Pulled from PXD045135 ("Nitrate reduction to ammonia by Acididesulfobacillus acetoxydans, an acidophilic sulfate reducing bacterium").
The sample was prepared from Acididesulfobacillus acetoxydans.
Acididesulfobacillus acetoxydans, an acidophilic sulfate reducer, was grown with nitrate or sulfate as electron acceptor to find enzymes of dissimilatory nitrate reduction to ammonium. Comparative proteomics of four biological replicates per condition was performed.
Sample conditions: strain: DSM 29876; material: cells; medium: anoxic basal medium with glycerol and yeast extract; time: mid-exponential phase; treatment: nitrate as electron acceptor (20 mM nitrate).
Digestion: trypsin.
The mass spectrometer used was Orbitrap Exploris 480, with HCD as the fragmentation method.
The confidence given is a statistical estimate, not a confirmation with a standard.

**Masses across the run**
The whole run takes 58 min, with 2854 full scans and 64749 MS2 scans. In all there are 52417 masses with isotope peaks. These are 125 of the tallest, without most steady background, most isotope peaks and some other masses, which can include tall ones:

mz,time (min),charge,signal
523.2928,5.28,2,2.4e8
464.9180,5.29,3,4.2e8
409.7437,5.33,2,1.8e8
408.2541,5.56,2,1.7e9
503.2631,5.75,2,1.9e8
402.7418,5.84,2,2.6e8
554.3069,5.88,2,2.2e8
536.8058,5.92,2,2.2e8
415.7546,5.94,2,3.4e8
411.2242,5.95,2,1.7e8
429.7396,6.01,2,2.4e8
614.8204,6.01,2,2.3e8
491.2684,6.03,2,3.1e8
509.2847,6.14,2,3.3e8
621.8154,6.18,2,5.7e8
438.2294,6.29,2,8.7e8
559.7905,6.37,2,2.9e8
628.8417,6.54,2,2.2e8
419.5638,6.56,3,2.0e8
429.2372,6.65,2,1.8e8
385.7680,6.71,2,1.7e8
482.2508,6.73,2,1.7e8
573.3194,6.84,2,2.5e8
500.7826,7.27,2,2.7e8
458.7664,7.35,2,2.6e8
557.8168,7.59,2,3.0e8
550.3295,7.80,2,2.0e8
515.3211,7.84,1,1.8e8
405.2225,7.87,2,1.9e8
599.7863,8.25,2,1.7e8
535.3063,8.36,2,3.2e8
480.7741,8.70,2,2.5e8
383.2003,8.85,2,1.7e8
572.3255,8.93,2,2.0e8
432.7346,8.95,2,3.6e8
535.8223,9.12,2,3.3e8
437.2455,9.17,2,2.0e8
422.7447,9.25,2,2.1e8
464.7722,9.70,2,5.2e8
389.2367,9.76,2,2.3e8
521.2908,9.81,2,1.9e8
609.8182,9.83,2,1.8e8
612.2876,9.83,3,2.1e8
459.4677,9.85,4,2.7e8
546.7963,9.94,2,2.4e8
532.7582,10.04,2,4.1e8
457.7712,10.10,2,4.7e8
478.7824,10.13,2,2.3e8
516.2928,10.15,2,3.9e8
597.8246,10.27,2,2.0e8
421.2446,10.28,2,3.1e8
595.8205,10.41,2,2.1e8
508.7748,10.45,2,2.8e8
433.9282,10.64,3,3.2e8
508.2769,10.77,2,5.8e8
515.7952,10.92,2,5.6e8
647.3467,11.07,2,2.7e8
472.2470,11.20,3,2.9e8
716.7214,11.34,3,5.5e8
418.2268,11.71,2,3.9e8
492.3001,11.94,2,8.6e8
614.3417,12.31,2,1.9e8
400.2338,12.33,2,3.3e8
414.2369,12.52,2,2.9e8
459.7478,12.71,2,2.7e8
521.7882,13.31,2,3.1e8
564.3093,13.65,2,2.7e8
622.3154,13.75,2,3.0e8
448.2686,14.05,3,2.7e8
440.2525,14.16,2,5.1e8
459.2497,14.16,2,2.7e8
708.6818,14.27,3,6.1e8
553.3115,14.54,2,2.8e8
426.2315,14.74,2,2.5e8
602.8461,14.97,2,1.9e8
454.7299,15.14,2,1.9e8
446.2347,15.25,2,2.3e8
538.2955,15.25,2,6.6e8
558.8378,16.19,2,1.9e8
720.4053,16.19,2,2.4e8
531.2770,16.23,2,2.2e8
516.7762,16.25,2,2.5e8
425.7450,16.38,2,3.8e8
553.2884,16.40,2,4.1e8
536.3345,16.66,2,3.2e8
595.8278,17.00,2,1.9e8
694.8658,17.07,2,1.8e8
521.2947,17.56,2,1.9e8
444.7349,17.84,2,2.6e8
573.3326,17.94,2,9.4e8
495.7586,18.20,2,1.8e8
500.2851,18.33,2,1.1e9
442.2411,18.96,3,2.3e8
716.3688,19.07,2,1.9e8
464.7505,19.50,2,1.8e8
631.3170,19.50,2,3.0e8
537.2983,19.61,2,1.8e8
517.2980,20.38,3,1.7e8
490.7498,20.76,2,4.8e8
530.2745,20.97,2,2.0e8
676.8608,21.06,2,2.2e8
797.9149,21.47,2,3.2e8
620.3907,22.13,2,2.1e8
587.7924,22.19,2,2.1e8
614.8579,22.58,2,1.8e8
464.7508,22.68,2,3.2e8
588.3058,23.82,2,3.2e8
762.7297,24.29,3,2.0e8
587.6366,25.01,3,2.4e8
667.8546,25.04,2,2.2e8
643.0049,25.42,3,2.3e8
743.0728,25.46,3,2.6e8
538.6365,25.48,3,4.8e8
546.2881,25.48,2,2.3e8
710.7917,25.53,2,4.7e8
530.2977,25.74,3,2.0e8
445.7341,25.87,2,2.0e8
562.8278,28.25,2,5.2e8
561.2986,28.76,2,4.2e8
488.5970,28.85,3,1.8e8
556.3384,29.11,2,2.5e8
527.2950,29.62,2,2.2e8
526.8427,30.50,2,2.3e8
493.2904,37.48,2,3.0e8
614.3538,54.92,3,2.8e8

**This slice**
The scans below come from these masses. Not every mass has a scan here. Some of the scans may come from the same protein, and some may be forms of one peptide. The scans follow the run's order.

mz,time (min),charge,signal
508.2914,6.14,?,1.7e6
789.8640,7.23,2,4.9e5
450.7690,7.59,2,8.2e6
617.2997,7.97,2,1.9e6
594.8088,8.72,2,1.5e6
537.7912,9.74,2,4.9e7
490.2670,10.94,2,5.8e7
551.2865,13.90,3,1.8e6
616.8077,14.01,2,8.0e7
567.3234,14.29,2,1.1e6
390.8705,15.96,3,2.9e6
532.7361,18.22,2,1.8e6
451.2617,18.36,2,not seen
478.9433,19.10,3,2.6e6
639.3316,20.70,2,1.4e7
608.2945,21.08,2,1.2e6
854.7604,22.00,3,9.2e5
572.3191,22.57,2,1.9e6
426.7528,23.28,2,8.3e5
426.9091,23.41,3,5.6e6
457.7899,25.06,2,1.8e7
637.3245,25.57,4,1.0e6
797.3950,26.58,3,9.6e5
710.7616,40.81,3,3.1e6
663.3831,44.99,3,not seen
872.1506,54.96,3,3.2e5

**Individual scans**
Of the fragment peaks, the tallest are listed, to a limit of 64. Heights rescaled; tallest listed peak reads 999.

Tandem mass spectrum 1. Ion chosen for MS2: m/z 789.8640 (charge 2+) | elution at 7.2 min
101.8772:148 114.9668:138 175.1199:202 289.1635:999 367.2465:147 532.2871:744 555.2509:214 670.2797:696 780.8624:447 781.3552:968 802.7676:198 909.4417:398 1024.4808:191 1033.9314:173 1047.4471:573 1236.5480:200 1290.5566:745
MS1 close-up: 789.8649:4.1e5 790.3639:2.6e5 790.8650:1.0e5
Assigned peaks:
175.1199	y1
289.1635	y2
532.2871	y4
555.2509	b5
670.2797	b6
780.8624	prec-18(2+)
781.3552	prec-17(2+)
909.4417	y7
1024.4808	y8
1047.4471	b9
1236.5480	y10
1290.5566	b11
ID: RGEPDDYVDKDNR
Reliability: 0.99
Next best: none
Protein: AMP-dependent synthetase/ligase (DEACI_2642, A0A8S0W8Q8)

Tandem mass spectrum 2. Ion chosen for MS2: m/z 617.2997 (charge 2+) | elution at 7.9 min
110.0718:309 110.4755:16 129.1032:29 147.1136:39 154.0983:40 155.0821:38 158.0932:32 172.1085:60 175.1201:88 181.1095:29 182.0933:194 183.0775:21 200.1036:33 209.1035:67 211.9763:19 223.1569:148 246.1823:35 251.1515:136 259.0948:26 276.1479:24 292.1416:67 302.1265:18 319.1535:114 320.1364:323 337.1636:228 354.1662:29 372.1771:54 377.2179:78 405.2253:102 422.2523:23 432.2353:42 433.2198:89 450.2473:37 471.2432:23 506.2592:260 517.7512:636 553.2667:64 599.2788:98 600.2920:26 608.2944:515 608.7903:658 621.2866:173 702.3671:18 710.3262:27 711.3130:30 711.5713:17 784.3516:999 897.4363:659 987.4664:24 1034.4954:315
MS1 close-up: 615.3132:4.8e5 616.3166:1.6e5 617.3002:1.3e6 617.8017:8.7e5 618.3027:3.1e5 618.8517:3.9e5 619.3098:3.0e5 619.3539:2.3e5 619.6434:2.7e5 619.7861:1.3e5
Assigned peaks:
110.0718	imm. H
158.0932	y1-17
172.1085	a2
175.1201	y1
181.1095	AH-28 internal
182.0933	b2-18
183.0775	b2-17
200.1036	b2
209.1035	AH internal
223.1569	HI-28 internal
251.1515	HI internal
319.1535	b3-18
320.1364	b3-17
337.1636	b3
377.2179	y3
422.2523	a4
432.2353	b4-18
433.2198	b4-17
450.2473	b4
506.2592	y4
517.7512	y8(2+)
553.2667	y9(2+)
608.2944	prec-18(2+)
608.7903	prec-17(2+)
621.2866	y5
710.3262	b6-18
711.3130	b6-17
784.3516	y6
897.4363	y7
1034.4954	y8
ID: QAHIYDETTR
Reliability: 0.99
Next best: none
Protein: AMP-dependent synthetase/ligase (DEACI_2642, A0A8S0W8Q8)

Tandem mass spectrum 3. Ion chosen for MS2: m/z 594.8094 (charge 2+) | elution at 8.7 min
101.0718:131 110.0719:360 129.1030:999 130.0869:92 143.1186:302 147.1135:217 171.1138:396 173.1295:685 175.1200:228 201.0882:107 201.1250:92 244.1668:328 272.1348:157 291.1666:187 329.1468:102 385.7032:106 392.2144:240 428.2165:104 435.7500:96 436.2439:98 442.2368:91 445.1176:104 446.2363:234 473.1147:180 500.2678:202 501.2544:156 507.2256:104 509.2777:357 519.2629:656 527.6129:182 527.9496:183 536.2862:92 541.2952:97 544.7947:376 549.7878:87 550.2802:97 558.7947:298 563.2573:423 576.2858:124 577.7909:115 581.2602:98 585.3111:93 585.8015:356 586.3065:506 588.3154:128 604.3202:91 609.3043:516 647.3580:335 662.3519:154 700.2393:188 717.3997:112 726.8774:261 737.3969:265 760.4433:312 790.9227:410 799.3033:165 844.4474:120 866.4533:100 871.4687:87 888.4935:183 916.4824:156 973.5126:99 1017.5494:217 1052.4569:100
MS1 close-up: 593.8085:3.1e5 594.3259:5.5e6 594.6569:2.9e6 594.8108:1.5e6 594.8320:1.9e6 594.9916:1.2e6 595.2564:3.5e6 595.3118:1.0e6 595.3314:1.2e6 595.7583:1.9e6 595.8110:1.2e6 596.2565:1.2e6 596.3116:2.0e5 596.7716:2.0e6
Assigned peaks:
101.0718	imm. Q
175.1200	y1
272.1348	y2-18
585.8015	prec-18(2+)
586.3065	prec-18(2+)+i
588.3154	y5
973.5126	y9
ID: NTSQAVGIQDR
Reliability: 0.55
Next best: AEGRSGNARNR with an M+1 precursor (0.05)
More than one peptide fits the precursor and some of the fragments.
Protein: Bacterial regulatory proteins, tetR family (DEACI_1862, A0A8S0W7W4), if the peptide is right
Apparently also in the isolation window: VAEQLKPSGMK/2 at m/z 594.33, with y1 147.1135, b2 171.1138, b4 428.2165, y5 519.2629, b5 541.2952, y6 647.3580, y7 760.4433, y8 888.4935

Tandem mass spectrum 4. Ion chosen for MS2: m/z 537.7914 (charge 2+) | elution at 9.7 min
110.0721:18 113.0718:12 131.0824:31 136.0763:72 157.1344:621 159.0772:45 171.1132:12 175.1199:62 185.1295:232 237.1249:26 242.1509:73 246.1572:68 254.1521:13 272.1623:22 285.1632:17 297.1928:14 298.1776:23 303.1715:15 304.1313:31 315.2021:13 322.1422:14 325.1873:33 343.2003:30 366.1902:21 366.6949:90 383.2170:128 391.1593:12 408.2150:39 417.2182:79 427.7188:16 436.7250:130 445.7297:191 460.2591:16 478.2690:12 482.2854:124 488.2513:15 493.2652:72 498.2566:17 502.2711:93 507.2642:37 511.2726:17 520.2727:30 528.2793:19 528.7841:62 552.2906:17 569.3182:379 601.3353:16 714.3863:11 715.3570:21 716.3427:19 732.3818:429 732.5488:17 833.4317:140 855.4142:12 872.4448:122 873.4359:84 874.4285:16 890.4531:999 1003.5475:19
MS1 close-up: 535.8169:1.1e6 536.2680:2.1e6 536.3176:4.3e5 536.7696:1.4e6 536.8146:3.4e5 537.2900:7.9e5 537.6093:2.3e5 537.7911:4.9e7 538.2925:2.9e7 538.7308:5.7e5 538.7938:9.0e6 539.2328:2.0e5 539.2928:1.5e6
Assigned peaks:
110.0721	imm. H
131.0824	GT-28 internal
136.0763	imm. Y
157.1344	a2
159.0772	GT internal
171.1132	LG internal
175.1199	y1
185.1295	b2
242.1509	b3
246.1572	y2
254.1521	LGT-18 internal
272.1623	LGT internal
285.1632	y5(2+)
304.1313	GTY-18 internal
315.2021	a4
322.1422	GTY internal
325.1873	b4-18
343.2003	b4
366.1902	y3-17
366.6949	y6(2+)
383.2170	y3
408.2150	y7-18(2+)
417.2182	y7(2+)
436.7250	y8-18(2+)
445.7297	y8(2+)
482.2854	y4
488.2513	b5-18
493.2652	y9-18(2+)
502.2711	y9(2+)
528.7841	prec-18(2+)
552.2906	y5-17
569.3182	y5
715.3570	y6-17
732.3818	y6
833.4317	y7
872.4448	y8-18
890.4531	y8
ID: ALGTYSVHAR
Reliability: 0.99
Next best: none
Protein: Large ribosomal subunit protein bL9 (rplI, A0A8S0Y1P9)

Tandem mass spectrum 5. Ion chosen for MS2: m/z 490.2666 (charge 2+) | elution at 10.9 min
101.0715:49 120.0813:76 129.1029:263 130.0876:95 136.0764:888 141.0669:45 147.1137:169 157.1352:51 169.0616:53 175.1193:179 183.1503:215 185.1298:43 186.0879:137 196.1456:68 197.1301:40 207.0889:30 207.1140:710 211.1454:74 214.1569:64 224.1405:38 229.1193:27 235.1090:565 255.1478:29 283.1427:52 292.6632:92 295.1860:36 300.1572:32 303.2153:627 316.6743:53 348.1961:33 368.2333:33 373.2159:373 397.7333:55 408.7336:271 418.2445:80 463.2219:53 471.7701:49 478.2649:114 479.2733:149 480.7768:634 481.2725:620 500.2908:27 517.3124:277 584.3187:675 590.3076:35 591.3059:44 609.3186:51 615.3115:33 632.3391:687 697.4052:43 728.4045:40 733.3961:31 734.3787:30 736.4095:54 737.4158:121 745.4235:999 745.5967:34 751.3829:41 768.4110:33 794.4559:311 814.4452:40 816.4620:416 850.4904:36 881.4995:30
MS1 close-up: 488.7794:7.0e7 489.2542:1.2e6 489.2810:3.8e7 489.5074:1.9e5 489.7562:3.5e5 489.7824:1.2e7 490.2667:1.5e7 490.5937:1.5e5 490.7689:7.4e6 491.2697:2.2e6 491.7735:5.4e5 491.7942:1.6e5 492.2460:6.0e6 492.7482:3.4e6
Assigned peaks:
136.0764	imm. Y
157.1352	AL-28 internal
175.1193	y1
185.1298	AL internal
207.1140	a2
229.1193	LD internal
235.1090	b2
300.1572	ALD internal
303.2153	y2
316.6743	y5(2+)
348.1961	b3
373.2159	y6(2+)
408.7336	y7(2+)
418.2445	y3
463.2219	b4
500.2908	y4-17
517.3124	y4
615.3115	y5-17
632.3391	y5
728.4045	y6-17
745.4235	y6
816.4620	y7
ID: YALDVDKR
Reliability: 0.99
Next best: none
Protein: Large ribosomal subunit protein bL9 (rplI, A0A8S0Y1P9)

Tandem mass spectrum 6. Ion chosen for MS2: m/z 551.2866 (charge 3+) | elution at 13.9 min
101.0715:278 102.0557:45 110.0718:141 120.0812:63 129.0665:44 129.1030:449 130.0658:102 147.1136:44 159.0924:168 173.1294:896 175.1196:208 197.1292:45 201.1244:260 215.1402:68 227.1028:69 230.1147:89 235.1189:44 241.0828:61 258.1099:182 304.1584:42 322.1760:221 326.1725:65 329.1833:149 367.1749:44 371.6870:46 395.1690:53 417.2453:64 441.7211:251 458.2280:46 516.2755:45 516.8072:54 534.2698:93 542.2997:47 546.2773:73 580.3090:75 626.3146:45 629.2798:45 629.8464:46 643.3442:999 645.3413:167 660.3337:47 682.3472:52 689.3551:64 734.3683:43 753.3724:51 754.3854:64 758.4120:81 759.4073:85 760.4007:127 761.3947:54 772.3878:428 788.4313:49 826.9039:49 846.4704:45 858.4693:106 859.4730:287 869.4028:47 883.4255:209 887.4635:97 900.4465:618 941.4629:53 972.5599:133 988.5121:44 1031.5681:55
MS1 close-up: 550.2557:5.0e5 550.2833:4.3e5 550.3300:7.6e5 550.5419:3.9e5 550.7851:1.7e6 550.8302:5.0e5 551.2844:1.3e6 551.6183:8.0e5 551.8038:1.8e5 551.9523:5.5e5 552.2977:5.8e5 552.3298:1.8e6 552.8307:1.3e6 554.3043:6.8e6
Assigned peaks: nothing assigned
ID: no reliable match

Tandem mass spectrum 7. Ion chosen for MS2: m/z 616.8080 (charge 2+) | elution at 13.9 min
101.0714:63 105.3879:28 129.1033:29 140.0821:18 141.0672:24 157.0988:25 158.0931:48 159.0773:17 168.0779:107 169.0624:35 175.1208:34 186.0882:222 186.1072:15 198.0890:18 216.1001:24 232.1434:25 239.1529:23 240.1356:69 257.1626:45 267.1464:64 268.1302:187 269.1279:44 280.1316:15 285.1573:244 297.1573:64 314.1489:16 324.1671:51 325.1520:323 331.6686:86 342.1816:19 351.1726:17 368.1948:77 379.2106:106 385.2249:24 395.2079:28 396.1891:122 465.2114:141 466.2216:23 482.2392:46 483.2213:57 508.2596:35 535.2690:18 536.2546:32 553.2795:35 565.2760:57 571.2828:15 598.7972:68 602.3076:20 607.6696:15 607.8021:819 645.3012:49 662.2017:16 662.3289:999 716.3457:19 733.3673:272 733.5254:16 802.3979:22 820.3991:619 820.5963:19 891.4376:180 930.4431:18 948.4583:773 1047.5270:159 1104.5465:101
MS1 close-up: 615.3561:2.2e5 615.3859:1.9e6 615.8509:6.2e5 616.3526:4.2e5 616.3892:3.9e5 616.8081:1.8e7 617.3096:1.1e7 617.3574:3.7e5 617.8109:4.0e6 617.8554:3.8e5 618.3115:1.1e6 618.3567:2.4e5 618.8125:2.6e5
Assigned peaks:
101.0714	a1
129.1033	GV-28 internal
141.0672	AS-18 internal
157.0988	GV internal
158.0931	a2
159.0773	AS internal
168.0779	b2-18
169.0624	b2-17
175.1208	y1
186.0882	b2
198.0890	GAS-18 internal
216.1001	GAS internal
232.1434	y2
257.1626	a3
267.1464	b3-18
268.1302	b3-17
285.1573	b3
324.1671	b4-18
325.1520	b4-17
331.6686	y6(2+)
342.1816	b4
379.2106	y3
395.2079	b5-18
396.1891	b5-17
466.2216	y10-17(2+)
482.2392	b6-18
483.2213	b6-17
508.2596	y4
553.2795	b7-18
565.2760	y5
571.2828	b7
607.8021	prec-18(2+)
645.3012	y6-17
662.3289	y6
716.3457	y7-17
733.3673	y7
820.3991	y8
891.4376	y9
930.4431	y10-18
948.4583	y10
1047.5270	y11
1104.5465	y12
ID: QGVGASAPGEFGR
Reliability: 0.99
Next best: none
Protein: D-alanine--D-alanine ligase (ddl, A0A8S0VXI6)

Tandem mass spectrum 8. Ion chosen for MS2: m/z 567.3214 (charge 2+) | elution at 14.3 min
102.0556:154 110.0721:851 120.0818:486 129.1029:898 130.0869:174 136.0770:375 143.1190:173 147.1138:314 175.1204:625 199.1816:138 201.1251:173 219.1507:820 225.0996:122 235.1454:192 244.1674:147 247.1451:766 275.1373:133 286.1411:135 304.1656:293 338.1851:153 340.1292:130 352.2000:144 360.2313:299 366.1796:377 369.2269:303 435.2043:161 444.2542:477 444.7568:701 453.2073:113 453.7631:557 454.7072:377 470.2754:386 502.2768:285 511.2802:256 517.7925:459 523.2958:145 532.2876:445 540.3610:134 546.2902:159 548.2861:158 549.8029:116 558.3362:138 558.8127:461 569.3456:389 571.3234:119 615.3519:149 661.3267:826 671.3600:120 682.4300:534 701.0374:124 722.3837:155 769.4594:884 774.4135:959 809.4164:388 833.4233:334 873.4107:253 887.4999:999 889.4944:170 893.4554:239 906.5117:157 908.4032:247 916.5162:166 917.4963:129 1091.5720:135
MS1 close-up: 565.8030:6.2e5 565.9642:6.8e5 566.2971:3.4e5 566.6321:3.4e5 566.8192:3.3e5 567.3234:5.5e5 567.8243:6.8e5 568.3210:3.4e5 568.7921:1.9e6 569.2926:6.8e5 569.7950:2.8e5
Assigned peaks:
102.0556	imm. E
120.0818	imm. F
175.1204	y1
219.1507	a2
247.1451	b2
360.2313	b3
444.2542	y7(2+)
517.7925	y8(2+)
532.2876	y4
558.8127	prec-17(2+)
661.3267	y5
774.4135	y6
887.4999	y7
ID: VFLIEKNDR
Reliability: 0.99
Next best: none
Protein: HI0933 protein (DEACI_2582, A0A8S0X5Y6)

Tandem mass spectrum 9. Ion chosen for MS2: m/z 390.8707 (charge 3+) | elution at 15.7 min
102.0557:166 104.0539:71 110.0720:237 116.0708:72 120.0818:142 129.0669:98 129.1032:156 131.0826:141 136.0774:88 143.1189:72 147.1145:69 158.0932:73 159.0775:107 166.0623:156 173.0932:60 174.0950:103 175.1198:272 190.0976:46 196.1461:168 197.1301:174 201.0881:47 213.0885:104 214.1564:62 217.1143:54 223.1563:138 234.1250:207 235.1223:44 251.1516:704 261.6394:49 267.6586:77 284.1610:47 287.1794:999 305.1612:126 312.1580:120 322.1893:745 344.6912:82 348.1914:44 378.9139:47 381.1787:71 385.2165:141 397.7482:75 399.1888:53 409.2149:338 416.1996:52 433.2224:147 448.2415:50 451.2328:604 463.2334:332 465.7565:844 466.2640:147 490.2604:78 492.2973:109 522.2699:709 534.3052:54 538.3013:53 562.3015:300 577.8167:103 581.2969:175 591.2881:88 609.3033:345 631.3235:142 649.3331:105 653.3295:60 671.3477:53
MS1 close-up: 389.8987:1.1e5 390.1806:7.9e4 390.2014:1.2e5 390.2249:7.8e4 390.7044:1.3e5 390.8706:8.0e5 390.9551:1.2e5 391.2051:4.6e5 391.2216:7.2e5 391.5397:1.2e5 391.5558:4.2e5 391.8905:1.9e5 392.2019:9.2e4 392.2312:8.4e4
Assigned peaks:
102.0557	imm. E
110.0720	imm. H
120.0818	imm. F
131.0826	SA-28 internal
158.0932	y1-17
159.0775	SA internal
173.0932	AE-28 internal
175.1198	y1
201.0881	AE internal
213.0885	PD internal
217.1143	y3-18(2+)
223.1563	a2
235.1223	HP internal
251.1516	b2
261.6394	y4(2+)
305.1612	y2-17
312.1580	PDV internal
322.1893	y2
399.1888	PDVS internal
433.2224	y3-18
451.2328	y3
463.2334	b4
522.2699	y4
534.3052	a5
562.3015	b5
591.2881	y5-18
609.3033	y5
631.3235	b6-18
649.3331	b6
ID: LHPDVSAEFR
Reliability: 0.99
Next best: none
Protein: Large ribosomal subunit protein bL9 (rplI, A0A8S0Y1P9)

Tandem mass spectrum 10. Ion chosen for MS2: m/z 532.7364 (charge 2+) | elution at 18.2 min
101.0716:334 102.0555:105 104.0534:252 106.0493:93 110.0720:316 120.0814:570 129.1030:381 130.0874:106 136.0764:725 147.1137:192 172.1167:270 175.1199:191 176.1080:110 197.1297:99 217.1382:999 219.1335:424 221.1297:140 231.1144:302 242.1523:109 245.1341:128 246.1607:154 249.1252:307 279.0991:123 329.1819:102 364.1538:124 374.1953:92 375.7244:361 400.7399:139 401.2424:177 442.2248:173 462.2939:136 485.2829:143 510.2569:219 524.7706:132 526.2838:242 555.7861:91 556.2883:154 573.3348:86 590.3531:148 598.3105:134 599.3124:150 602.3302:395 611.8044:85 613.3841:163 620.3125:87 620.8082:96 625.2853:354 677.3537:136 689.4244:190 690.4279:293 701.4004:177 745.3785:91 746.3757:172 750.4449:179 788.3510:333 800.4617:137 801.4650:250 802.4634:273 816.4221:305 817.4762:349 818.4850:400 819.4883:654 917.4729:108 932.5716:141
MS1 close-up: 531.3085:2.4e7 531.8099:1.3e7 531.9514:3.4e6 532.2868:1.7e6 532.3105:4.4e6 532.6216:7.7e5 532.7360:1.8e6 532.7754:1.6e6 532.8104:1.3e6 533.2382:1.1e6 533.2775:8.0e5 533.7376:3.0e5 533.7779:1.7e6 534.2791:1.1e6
Assigned peaks:
102.0555	a1
120.0814	imm. F
129.1030	y1-18
130.0874	y1-17
136.0764	imm. Y
147.1137	y1
249.1252	a2
329.1819	y3-18
510.2569	y4
625.2853	y5
788.3510	y6
ID: EFYDYEAK
Reliability: 0.98
Next best: none
Protein: D-alanine--D-alanine ligase (ddl, A0A8S0VXI6)

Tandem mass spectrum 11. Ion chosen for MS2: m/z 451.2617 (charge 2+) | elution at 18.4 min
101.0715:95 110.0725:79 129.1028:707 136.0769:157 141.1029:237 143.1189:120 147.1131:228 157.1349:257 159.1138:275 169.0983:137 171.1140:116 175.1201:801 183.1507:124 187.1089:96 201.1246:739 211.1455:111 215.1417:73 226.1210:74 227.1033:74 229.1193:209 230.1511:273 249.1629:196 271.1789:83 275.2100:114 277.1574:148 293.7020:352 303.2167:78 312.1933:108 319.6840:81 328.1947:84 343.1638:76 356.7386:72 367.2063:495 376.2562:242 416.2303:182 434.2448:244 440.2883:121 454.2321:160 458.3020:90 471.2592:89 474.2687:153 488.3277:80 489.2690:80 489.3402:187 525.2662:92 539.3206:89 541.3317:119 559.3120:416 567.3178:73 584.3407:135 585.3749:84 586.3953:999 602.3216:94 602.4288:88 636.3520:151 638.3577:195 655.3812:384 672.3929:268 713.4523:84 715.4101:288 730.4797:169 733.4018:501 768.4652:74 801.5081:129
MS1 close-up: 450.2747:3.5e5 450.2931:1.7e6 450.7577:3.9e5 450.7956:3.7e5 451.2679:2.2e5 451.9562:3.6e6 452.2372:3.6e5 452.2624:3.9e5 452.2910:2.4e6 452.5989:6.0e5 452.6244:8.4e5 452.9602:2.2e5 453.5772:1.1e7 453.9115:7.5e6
Assigned peaks:
101.0715	imm. Q
159.1138	a2
169.0983	b2-18
175.1201	y1
187.1089	b2
474.2687	y4
602.3216	y5
715.4101	y6
ID: SVLQAIDR
Reliability: 0.90
Next best: none
Protein: D-alanine--D-alanine ligase (ddl, A0A8S0VXI6)
Apparently also in the isolation window: ALKDLNLPLTKK/3 at m/z 451.96, with y1 147.1131, y2 275.2100, y3 376.2562, y4 489.3402, y5 586.3953, b6 655.3812, b7 768.4652

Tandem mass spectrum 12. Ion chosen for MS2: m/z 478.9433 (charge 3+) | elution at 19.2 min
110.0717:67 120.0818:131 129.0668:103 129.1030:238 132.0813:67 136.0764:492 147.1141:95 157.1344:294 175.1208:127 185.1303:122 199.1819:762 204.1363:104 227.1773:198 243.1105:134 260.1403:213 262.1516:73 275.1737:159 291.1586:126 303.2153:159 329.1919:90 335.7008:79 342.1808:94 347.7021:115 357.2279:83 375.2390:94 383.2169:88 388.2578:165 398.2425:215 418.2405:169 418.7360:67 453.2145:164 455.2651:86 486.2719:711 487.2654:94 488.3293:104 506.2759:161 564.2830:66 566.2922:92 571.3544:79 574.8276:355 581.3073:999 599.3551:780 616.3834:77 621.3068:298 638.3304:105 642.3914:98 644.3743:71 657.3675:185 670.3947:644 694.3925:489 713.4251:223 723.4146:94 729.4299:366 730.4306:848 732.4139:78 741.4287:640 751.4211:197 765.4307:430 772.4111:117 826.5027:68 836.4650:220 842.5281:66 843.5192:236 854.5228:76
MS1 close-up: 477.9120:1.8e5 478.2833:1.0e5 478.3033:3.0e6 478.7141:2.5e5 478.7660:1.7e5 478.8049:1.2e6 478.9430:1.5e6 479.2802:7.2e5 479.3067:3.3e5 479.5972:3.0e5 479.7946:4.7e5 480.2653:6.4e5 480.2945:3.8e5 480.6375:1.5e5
Assigned peaks:
129.1030	y1-18
136.0764	imm. Y
147.1141	y1
157.1344	LA-28 internal
185.1303	LA internal
291.1586	y4(2+)
303.2153	y2
335.7008	b6(2+)
347.7021	y5(2+)
357.2279	b3
383.2169	y6(2+)
418.2405	y3
418.7360	y7(2+)
486.2719	b4
564.2830	y4-17
581.3073	y4
599.3551	b5
670.3947	b6
694.3925	y5
723.4146	b7-18
741.4287	b7
765.4307	y6
836.4650	y7
854.5228	b8
ID: RSLELAAIYDRK
Reliability: 0.99
Next best: none
Protein: D-alanine--D-alanine ligase (ddl, A0A8S0VXI6)

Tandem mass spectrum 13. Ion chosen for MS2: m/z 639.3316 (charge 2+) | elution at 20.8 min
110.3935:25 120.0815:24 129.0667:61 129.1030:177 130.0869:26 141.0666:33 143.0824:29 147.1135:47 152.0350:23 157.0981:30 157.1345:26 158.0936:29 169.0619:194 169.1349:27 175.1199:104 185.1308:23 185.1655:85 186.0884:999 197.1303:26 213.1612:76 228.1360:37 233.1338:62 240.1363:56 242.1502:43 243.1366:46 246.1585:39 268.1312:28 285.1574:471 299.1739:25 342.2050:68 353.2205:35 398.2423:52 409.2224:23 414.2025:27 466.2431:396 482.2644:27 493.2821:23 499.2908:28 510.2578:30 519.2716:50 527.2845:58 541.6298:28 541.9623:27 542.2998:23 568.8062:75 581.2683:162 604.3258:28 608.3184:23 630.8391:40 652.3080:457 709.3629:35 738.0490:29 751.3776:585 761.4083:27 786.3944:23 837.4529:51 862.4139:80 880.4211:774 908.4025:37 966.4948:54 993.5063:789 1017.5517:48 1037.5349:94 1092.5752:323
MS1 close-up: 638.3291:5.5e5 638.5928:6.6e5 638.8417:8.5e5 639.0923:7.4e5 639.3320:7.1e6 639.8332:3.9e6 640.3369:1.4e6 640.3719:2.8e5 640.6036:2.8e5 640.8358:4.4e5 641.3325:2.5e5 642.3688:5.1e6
Assigned peaks:
158.0936	a2
169.0619	b2-17
175.1199	y1
185.1655	VL-28 internal
186.0884	b2
213.1612	VL internal
228.1360	QV internal
243.1366	LE internal
246.1585	y2
268.1312	b3-17
285.1574	b3
342.2050	VLE internal
398.2423	b4
409.2224	y3
466.2431	y4
499.2908	a5
510.2578	b5-17
527.2845	b5
581.2683	y5
652.3080	y6
751.3776	y7
862.4139	y8-18
880.4211	y8
993.5063	y9
1092.5752	y10
ID: GQVLEVADGYAR
Reliability: 0.99
Next best: none
Protein: Large ribosomal subunit protein bL9 (rplI, A0A8S0Y1P9)

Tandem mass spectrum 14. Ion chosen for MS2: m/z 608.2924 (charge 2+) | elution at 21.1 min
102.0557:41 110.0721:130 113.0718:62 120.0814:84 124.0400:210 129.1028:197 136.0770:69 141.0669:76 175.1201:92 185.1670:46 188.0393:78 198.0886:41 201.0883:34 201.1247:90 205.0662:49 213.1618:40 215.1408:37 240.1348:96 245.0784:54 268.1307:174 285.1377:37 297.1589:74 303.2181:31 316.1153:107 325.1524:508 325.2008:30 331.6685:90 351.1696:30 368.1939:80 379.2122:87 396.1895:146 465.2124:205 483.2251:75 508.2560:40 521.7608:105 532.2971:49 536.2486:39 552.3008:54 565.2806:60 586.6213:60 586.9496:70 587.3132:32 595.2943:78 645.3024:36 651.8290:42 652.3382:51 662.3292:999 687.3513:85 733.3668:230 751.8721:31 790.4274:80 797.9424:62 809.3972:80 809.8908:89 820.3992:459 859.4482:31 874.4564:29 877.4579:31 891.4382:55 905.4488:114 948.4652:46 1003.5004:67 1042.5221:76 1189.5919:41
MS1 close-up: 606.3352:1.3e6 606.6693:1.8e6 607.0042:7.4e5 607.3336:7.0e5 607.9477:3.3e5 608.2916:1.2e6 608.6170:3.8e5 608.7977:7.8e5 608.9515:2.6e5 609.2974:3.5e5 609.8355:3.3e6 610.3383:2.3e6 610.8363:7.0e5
Against scan 7, the neutral mass is about 17.03 Da lighter. Recurring here: scan 7's y4, y5, y6, y6(2+), y7, y8, y9 and y10. Shifted by that mass: that scan's b3 to 268.1307, b4 to 325.1524.
Assigned peaks:
102.0557	imm. E
120.0814	imm. F
141.0669	a2
175.1201	y1
240.1348	a3
268.1307	b3
297.1589	a4
325.1524	b4
331.6685	y6(2+)
368.1939	a5
379.2122	y3
396.1895	b5
465.2124	b6-18
483.2251	b6
508.2560	y4
536.2486	b7-18
565.2806	y5
645.3024	y6-17
662.3292	y6
733.3668	y7
820.3992	y8
891.4382	y9
948.4652	y10
ID: [-17.0265]-QGVGASAPGEFGR
Reliability: 0.99
Next best: none
Protein: D-alanine--D-alanine ligase (ddl, A0A8S0VXI6)

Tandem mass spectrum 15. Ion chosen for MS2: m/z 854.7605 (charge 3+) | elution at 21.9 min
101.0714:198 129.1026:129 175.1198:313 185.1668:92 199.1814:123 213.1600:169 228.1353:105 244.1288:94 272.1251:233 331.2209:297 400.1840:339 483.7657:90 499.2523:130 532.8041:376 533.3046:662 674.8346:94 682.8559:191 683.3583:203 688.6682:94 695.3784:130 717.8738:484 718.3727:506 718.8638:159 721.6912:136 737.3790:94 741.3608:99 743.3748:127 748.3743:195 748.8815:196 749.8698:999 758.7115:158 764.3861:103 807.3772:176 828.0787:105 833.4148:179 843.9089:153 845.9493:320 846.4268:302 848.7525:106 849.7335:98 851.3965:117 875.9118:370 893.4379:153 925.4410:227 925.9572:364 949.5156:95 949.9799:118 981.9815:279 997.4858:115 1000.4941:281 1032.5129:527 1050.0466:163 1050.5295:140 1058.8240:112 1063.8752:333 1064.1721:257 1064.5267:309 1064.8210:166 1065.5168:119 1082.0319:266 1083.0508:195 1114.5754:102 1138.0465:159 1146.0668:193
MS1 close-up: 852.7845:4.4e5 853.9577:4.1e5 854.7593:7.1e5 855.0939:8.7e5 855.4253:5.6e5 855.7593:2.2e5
Assigned peaks:
101.0714	imm. Q
175.1198	y1
244.1288	a3
272.1251	b3
331.2209	y2
400.1840	b4
499.2523	b5
695.3784	b7-18
741.3608	y12-17(2+)
749.8698	y12(2+)
764.3861	y19(3+)
807.3772	y13(2+)
843.9089	y14-64(2+)
848.7525	prec-18(3+)
875.9118	y14(2+)
893.4379	b16(2+)
925.4410	y15(2+)
949.5156	b9
981.9815	y16(2+)
1032.5129	y17(2+)
1050.0466	y18-64(2+)
1064.5267	b10
1082.0319	y18(2+)
1146.0668	y19(2+)
ID: DGVQVTLVHDPENPHFM[+15.9949]ALDRR
Reliability: 0.99
Next best: none
Protein: D-alanine--D-alanine ligase (ddl, A0A8S0VXI6)

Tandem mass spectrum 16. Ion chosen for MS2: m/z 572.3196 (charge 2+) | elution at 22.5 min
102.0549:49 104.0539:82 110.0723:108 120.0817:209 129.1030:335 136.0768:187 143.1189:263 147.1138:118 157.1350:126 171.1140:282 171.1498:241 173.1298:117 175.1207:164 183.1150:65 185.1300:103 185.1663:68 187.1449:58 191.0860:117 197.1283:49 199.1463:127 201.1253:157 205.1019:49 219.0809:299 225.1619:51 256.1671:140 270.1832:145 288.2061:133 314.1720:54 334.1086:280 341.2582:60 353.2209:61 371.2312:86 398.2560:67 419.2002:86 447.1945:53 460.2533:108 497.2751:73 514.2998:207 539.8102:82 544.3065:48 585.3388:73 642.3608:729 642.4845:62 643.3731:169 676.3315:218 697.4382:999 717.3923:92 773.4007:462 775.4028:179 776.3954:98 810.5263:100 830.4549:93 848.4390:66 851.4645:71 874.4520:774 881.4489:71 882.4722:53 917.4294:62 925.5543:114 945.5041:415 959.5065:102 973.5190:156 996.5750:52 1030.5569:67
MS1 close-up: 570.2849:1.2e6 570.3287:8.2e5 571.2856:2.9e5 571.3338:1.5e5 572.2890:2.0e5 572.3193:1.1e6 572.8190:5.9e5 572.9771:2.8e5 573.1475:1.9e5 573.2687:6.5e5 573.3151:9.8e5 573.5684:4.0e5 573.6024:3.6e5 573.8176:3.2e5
Assigned peaks:
102.0549	imm. E
104.0539	imm. M
143.1189	a2
171.1140	b2
175.1207	y1
270.1832	b3
353.2209	b4-18
371.2312	b4
497.2751	y4-17
514.2998	y4
585.3388	y5
642.3608	y6
773.4007	y7
874.4520	y8
973.5190	y9
ID: GIVTMGAPLER
Reliability: 0.98
Next best: none
Protein: AMP-dependent synthetase/ligase (DEACI_2642, A0A8S0W8Q8)

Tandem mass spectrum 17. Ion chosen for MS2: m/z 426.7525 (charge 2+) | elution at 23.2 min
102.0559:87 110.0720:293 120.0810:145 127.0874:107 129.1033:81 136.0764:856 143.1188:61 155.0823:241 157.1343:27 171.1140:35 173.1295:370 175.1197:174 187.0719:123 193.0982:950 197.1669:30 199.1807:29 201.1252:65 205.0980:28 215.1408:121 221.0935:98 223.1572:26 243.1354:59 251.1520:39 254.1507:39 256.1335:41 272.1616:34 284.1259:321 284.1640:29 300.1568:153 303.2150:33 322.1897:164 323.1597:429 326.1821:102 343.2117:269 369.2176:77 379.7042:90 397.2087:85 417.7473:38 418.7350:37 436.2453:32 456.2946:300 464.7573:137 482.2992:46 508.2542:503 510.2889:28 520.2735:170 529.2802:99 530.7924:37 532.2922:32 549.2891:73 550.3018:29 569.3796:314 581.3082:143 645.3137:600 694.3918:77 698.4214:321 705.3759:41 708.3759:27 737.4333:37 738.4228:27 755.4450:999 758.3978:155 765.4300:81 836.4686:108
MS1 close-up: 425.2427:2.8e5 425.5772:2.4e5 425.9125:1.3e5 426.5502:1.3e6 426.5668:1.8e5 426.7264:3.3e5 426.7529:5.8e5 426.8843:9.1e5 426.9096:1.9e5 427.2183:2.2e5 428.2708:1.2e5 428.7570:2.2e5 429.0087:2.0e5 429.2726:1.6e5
Assigned peaks:
102.0559	imm. E
127.0874	a2
155.0823	b2
175.1197	y1
256.1335	a3
284.1259	b3
300.1568	GEI internal
326.1821	y3-17
343.2117	y3
369.2176	y7-18(2+)
397.2087	b4
417.7473	prec-18(2+)
456.2946	y4
482.2992	a5
510.2889	b5
569.3796	y5
698.4214	y6
737.4333	y7-18
738.4228	y7-17
755.4450	y7
ID: PGEILPAR
Reliability: 0.99
Next best: none
Protein: D-alanine--D-alanine ligase (ddl, A0A8S0VXI6)

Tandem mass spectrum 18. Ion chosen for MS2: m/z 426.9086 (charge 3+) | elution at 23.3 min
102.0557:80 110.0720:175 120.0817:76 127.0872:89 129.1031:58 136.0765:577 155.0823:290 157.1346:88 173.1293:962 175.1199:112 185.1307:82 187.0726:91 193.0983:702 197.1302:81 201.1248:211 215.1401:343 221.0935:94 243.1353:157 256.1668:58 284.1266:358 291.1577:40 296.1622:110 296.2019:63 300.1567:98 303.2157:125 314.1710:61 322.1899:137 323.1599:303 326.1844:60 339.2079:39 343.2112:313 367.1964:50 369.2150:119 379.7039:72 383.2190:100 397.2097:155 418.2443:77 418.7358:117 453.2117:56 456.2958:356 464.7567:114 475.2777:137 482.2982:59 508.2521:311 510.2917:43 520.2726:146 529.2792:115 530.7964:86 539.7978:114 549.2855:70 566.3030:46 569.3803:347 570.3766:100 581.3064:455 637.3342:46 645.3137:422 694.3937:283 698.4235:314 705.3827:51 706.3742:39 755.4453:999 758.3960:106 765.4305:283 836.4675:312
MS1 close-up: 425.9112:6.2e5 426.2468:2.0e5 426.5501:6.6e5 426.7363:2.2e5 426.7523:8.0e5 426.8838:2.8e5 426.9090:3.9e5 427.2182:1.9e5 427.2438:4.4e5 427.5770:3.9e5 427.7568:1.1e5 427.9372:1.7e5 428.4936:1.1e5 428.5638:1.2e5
Relative to scan 12, the neutral mass is about 156.10 Da lighter. Recurring here: scan 12's y3, y4, y4(2+), y5, y6, y6(2+), y7 and y7(2+). Shifted by that mass: scan 12's b3 to 201.1248 (b2 here).
Assigned peaks:
102.0557	imm. E
129.1031	y1-18
136.0765	imm. Y
173.1293	a2
201.1248	b2
256.1668	LAA internal
291.1577	y4(2+)
296.1622	ELA-18 internal
303.2157	y2
314.1710	ELA internal
383.2190	y6(2+)
418.2443	y3
418.7358	y7(2+)
475.2777	y8(2+)
530.7964	y9-18(2+)
539.7978	y9(2+)
581.3064	y4
694.3937	y5
765.4305	y6
836.4675	y7
ID: SLELAAIYDRK
Reliability: 0.99
Next best: none
Protein: D-alanine--D-alanine ligase (ddl, A0A8S0VXI6)

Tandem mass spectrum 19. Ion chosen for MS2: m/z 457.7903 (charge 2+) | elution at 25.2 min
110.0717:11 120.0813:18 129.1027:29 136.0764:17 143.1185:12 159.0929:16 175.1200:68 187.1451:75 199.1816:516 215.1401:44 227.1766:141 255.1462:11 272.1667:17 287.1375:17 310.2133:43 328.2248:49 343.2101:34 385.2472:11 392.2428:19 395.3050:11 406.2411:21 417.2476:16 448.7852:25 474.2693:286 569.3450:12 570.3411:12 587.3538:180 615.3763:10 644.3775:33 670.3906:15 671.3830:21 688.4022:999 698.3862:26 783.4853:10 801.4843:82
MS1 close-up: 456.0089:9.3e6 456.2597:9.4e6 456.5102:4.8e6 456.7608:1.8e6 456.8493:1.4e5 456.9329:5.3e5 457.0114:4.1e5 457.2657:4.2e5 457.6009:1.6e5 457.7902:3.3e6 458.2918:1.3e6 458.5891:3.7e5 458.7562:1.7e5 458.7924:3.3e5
Assigned peaks:
175.1200	y1
187.1451	IT-28 internal
199.1816	a2
215.1401	IT internal
227.1766	b2
287.1375	y2-17
310.2133	b3-18
328.2248	b3
385.2472	ITLG internal
392.2428	y7-18(2+)
417.2476	y3
448.7852	prec-18(2+)
474.2693	y4
569.3450	y5-18
587.3538	y5
670.3906	y6-18
688.4022	y6
801.4843	y7
ID: LITLGLER
Reliability: 0.99
Next best: none
Protein: D-alanine--D-alanine ligase (ddl, A0A8S0VXI6)

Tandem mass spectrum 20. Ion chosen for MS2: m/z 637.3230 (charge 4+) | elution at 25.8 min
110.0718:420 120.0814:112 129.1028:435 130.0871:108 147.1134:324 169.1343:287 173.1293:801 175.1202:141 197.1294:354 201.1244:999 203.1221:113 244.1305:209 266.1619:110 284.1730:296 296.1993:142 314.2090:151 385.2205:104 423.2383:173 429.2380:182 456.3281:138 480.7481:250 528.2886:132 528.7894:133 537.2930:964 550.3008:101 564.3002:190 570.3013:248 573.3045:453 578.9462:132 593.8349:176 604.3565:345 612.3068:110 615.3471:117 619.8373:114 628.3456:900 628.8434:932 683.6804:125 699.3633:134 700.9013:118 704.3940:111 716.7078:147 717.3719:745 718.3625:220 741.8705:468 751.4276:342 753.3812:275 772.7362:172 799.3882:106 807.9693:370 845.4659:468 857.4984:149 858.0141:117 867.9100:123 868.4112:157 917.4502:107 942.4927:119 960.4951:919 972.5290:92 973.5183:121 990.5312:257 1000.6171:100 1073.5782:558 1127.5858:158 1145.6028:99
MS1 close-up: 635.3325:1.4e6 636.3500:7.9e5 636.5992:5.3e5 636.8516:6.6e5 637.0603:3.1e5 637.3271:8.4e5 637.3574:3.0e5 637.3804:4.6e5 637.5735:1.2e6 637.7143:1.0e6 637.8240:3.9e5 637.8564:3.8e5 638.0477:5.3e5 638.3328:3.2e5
Compared with scan 15, this peptide measures about 16.00 Da lighter. Recurring here: that scan's y1. Moved by the same mass, divided by the ion's charge: scan 15's y12(2+) to 741.8705, y13(2+) to 799.3882, y14(2+) to 867.9100, y15(2+) to 917.4502.
Assigned peaks:
110.0718	imm. H
120.0814	imm. F
175.1202	y1
244.1305	a3
578.9462	y14(3+)
741.8705	y12(2+)
799.3882	y13(2+)
867.9100	y14(2+)
868.4112	y14(2+)+i
917.4502	y15(2+)
ID: DGVQVTLVHDPENPHFMALDRR
Reliability: 0.60
Next best: none
Protein: D-alanine--D-alanine ligase (ddl, A0A8S0VXI6), if the peptide is right

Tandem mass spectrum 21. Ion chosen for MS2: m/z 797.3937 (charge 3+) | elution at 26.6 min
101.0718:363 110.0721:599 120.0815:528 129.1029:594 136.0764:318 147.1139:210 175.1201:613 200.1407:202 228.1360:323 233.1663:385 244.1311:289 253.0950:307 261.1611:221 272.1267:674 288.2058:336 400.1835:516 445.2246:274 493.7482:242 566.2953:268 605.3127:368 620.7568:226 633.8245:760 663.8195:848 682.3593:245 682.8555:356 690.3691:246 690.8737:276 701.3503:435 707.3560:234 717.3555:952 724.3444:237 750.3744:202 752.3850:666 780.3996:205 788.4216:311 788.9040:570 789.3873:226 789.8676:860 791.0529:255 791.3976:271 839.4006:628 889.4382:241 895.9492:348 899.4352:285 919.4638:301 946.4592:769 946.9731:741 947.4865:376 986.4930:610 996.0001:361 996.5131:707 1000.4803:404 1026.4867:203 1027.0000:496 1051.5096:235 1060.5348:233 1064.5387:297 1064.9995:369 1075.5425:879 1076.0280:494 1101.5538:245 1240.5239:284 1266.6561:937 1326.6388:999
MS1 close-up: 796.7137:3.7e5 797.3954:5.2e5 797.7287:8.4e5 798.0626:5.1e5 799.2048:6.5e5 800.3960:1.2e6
Compared with scan 15, the neutral mass is about 172.10 Da lighter. Shared peaks include scan 15's b3, b4, b10 and y1. Shifted by that mass, divided by the ion's charge: that scan's y12(2+) to 663.8195 (y11(2+) here), y14(2+) to 789.8676 (y13(2+) here), y15(2+) to 839.4006 (y14(2+) here), y16(2+) to 895.9492 (y15(2+) here), y17(2+) to 946.4592 (y16(2+) here).
Assigned peaks:
101.0718	imm. Q
110.0721	imm. H
120.0815	imm. F
175.1201	y1
200.1407	VQ-28 internal
228.1360	VQ internal
244.1311	a3
253.0950	HD internal
272.1267	b3
400.1835	b4
445.2246	y7(2+)
493.7482	y8(2+)
605.3127	y5
663.8195	y11(2+)
752.3850	y6
789.8676	y13(2+)
791.3976	prec-18(3+)
839.4006	y14(2+)
889.4382	y7
895.9492	y15(2+)
946.4592	y16(2+)
986.4930	y8
996.0001	y17(2+)
1051.5096	y18-17(2+)
1064.5387	b10
1326.6388	y11
ID: DGVQVTLVHDPENPHFMALDR
Reliability: 0.99
Next best: none
Protein: D-alanine--D-alanine ligase (ddl, A0A8S0VXI6)

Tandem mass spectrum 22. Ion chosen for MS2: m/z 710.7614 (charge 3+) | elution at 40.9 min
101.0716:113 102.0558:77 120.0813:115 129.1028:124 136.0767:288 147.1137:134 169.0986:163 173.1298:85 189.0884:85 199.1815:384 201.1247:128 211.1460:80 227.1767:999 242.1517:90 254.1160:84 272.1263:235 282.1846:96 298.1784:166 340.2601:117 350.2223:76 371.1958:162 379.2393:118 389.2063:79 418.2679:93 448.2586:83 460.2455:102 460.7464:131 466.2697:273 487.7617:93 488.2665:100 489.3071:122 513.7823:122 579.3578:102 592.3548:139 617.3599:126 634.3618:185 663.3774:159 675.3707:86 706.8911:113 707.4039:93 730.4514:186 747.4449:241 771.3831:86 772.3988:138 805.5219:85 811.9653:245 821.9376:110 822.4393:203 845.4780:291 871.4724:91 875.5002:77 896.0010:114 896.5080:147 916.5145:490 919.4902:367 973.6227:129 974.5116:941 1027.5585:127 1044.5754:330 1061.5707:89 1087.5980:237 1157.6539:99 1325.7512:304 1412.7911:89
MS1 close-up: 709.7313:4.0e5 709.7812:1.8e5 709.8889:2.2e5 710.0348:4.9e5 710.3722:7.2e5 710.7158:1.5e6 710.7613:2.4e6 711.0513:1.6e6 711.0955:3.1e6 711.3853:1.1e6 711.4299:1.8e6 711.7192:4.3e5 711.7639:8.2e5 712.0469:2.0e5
Assigned peaks:
101.0716	imm. Q
129.1028	y1-18
147.1137	y1
169.0986	PA internal
199.1815	a2
201.1247	y4-17(2+)
211.1460	IP internal
227.1767	b2
242.1517	LQ internal
282.1846	IPA internal
298.1784	PLS internal
340.2601	b3
379.2393	IPAP internal
418.2679	y4
466.2697	PAPLS internal
489.3071	y5
513.7823	y10-18(2+)
617.3599	y6
663.3774	y13(2+)
706.8911	y14(2+)
730.4514	y7
805.5219	b8
811.9653	y16(2+)
845.4780	y8
896.0010	y18(2+)
896.5080	y18(2+)+i
916.5145	y9
973.6227	b10
1027.5585	y10-17
1044.5754	y10
1157.6539	y11
1325.7512	y13
1412.7911	y14
ID: LLIPAPLSPALQADLQATAVK
Reliability: 0.99
Next best: none
Protein: D-alanine--D-alanine ligase (ddl, A0A8S0VXI6)

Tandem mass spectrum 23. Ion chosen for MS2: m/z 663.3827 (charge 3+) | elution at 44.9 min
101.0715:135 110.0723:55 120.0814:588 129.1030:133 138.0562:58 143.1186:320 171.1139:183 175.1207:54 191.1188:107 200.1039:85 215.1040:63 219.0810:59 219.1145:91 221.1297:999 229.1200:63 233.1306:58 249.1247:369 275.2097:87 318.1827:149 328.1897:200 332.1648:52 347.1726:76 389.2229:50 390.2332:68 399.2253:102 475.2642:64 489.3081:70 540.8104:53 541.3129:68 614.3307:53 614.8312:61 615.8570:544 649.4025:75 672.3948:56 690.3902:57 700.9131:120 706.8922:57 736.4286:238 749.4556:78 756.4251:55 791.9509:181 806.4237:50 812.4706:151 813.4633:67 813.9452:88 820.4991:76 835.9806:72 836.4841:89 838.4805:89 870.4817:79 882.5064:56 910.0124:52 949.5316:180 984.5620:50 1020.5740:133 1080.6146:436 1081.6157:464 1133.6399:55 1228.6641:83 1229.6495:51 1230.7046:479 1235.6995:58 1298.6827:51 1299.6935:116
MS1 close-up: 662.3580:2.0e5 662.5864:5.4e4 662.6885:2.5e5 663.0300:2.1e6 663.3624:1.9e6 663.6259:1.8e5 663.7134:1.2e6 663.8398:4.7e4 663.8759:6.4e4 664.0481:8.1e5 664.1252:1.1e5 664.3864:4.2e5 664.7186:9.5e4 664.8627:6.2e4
Assigned peaks:
101.0715	imm. Q
110.0723	imm. H
120.0814	imm. F
143.1186	a2
171.1139	b2
175.1207	y1
191.1188	FA-28 internal
200.1039	AQ internal
219.1145	FA internal
318.1827	b3
347.1726	FAQ internal
389.2229	b4
475.2642	y7(2+)
615.8570	y10(2+)
649.4025	y5
672.3948	y11(2+)
700.9131	y12(2+)
736.4286	y13(2+)
791.9509	y14-17(2+)
812.4706	y6
835.9806	y15(2+)
836.4841	y15(2+)+i
949.5316	y7
1020.5740	y8
1133.6399	y9
1230.7046	y10
ID: AVFAQAGLPLAHYLTFLR
Reliability: 0.99
Next best: none
Protein: D-alanine--D-alanine ligase (ddl, A0A8S0VXI6)
Apparently also in the isolation window: TFLDVLAM[+15.9949]PYAFIVDKK/3 at m/z 663.03, with b2 249.1247, y2 275.2097, y4 489.3081, y6 749.4556, y7 820.4991, y9 1080.6146, y11 1298.6827

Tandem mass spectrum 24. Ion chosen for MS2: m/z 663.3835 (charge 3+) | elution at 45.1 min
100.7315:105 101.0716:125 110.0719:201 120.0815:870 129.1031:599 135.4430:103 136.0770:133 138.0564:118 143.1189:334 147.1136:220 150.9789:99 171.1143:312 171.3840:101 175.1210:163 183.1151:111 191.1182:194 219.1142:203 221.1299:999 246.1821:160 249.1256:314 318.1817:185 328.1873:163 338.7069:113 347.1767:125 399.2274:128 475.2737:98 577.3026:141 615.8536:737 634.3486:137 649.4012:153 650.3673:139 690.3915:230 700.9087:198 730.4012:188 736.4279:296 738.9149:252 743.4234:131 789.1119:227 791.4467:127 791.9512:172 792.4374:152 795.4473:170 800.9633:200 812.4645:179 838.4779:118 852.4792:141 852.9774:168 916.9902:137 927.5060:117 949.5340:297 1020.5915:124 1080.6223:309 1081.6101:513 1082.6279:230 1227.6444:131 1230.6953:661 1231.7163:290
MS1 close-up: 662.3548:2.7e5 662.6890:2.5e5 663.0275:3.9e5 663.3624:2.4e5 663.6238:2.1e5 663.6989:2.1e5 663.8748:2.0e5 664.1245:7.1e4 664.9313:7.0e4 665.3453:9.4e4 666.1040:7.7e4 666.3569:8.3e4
Same precursor as scan 23 and at about the same time. Recurring here: that scan's y5, y6, y7, y7(2+), y10, y10(2+), y12(2+) and y13(2+).
Assigned peaks:
101.0716	imm. Q
110.0719	imm. H
120.0815	imm. F
136.0770	imm. Y
143.1189	a2
171.1143	b2
175.1210	y1
318.1817	b3
475.2737	y7(2+)
615.8536	y10(2+)
649.4012	y5
700.9087	y12(2+)
736.4279	y13(2+)
791.4467	y14-18(2+)
791.9512	y14-17(2+)
795.4473	y6-17
812.4645	y6
949.5340	y7
1230.6953	y10
ID: AVFAQAGLPLAHYLTFLR
Reliability: 0.99
Next best: none
Protein: D-alanine--D-alanine ligase (ddl, A0A8S0VXI6)

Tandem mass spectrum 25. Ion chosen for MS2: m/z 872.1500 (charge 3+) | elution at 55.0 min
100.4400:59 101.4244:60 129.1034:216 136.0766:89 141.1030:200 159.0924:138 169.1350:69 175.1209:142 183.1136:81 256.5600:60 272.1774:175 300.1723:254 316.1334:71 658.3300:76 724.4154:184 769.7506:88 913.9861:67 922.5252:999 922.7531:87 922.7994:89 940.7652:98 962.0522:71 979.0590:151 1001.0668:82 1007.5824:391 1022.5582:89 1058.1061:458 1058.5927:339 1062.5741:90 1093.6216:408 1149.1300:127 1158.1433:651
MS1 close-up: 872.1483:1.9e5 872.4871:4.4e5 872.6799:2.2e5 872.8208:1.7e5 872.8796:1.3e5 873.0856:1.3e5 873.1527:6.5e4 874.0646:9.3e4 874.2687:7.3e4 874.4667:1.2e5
Assigned peaks:
136.0766	imm. Y
159.0924	imm. W
175.1209	y1
272.1774	a2
300.1723	b2
316.1334	WE internal
658.3300	b6
922.5252	y16(2+)
979.0590	y17(2+)
1007.5824	y18(2+)
1058.1061	y19(2+)
1062.5741	b19-17(2+)
1093.6216	y20(2+)
1149.1300	y21-18(2+)
1158.1433	y21(2+)
ID: LWEATGIPYGELVDRLITLGLER
Reliability: 0.90
Next best: none
Protein: D-alanine--D-alanine ligase (ddl, A0A8S0VXI6)

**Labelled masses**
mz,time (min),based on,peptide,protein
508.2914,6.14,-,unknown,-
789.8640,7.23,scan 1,RGEPDDYVDKDNR,AMP-dependent synthetase/ligase (A0A8S0W8Q8)
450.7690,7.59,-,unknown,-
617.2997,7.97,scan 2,QAHIYDETTR,AMP-dependent synthetase/ligase (A0A8S0W8Q8)
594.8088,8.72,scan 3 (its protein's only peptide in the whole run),NTSQAVGIQDR (uncertain),"Bacterial regulatory proteins, tetR family (A0A8S0W7W4), if the peptide is right (rests on one peptide)"
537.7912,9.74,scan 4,ALGTYSVHAR,rplI
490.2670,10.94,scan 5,YALDVDKR,rplI
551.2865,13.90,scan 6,unknown,-
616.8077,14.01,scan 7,QGVGASAPGEFGR,ddl
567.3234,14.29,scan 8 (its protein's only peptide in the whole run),VFLIEKNDR,HI0933 protein (A0A8S0X5Y6) (rests on one peptide)
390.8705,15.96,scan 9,LHPDVSAEFR,rplI
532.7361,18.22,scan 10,EFYDYEAK,ddl
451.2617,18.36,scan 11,SVLQAIDR,ddl
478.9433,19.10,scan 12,RSLELAAIYDRK,ddl
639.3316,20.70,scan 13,GQVLEVADGYAR,rplI
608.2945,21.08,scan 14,[-17.0265]-QGVGASAPGEFGR,ddl
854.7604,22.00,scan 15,DGVQVTLVHDPENPHFM[+15.9949]ALDRR,ddl
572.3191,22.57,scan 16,GIVTMGAPLER,AMP-dependent synthetase/ligase (A0A8S0W8Q8)
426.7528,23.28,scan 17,PGEILPAR,ddl
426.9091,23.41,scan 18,SLELAAIYDRK,ddl
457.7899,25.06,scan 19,LITLGLER,ddl
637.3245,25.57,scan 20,DGVQVTLVHDPENPHFMALDRR (uncertain),"ddl, if the peptide is right"
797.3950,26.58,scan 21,DGVQVTLVHDPENPHFMALDR,ddl
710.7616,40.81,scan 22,LLIPAPLSPALQADLQATAVK,ddl
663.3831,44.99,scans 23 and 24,AVFAQAGLPLAHYLTFLR,ddl
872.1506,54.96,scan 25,LWEATGIPYGELVDRLITLGLER,ddl

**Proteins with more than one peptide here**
- Scans 1, 2 and 16: 3 peptides of AMP-dependent synthetase/ligase (DEACI_2642, A0A8S0W8Q8). These scans cover residues 183-192, 307-317 and 377-389 of its 555 residues.
- Scans 4, 5, 9 and 13: 4 peptides of Large ribosomal subunit protein bL9 (rplI, A0A8S0Y1P9). These scans cover residues 16-27, 106-113 and 123-142 of its 148 residues.
- Scans 7, 10, 11, 12, 14, 15, 17, 18, 19, 21, 22, 23, 24 and 25: 12 peptides of D-alanine--D-alanine ligase (ddl, A0A8S0VXI6). These scans cover residues 28-35, 63-97, 152-169, 215-226, 253-268, 276-296 and 339-361 of its 373 residues. Scan 20 may belong here too.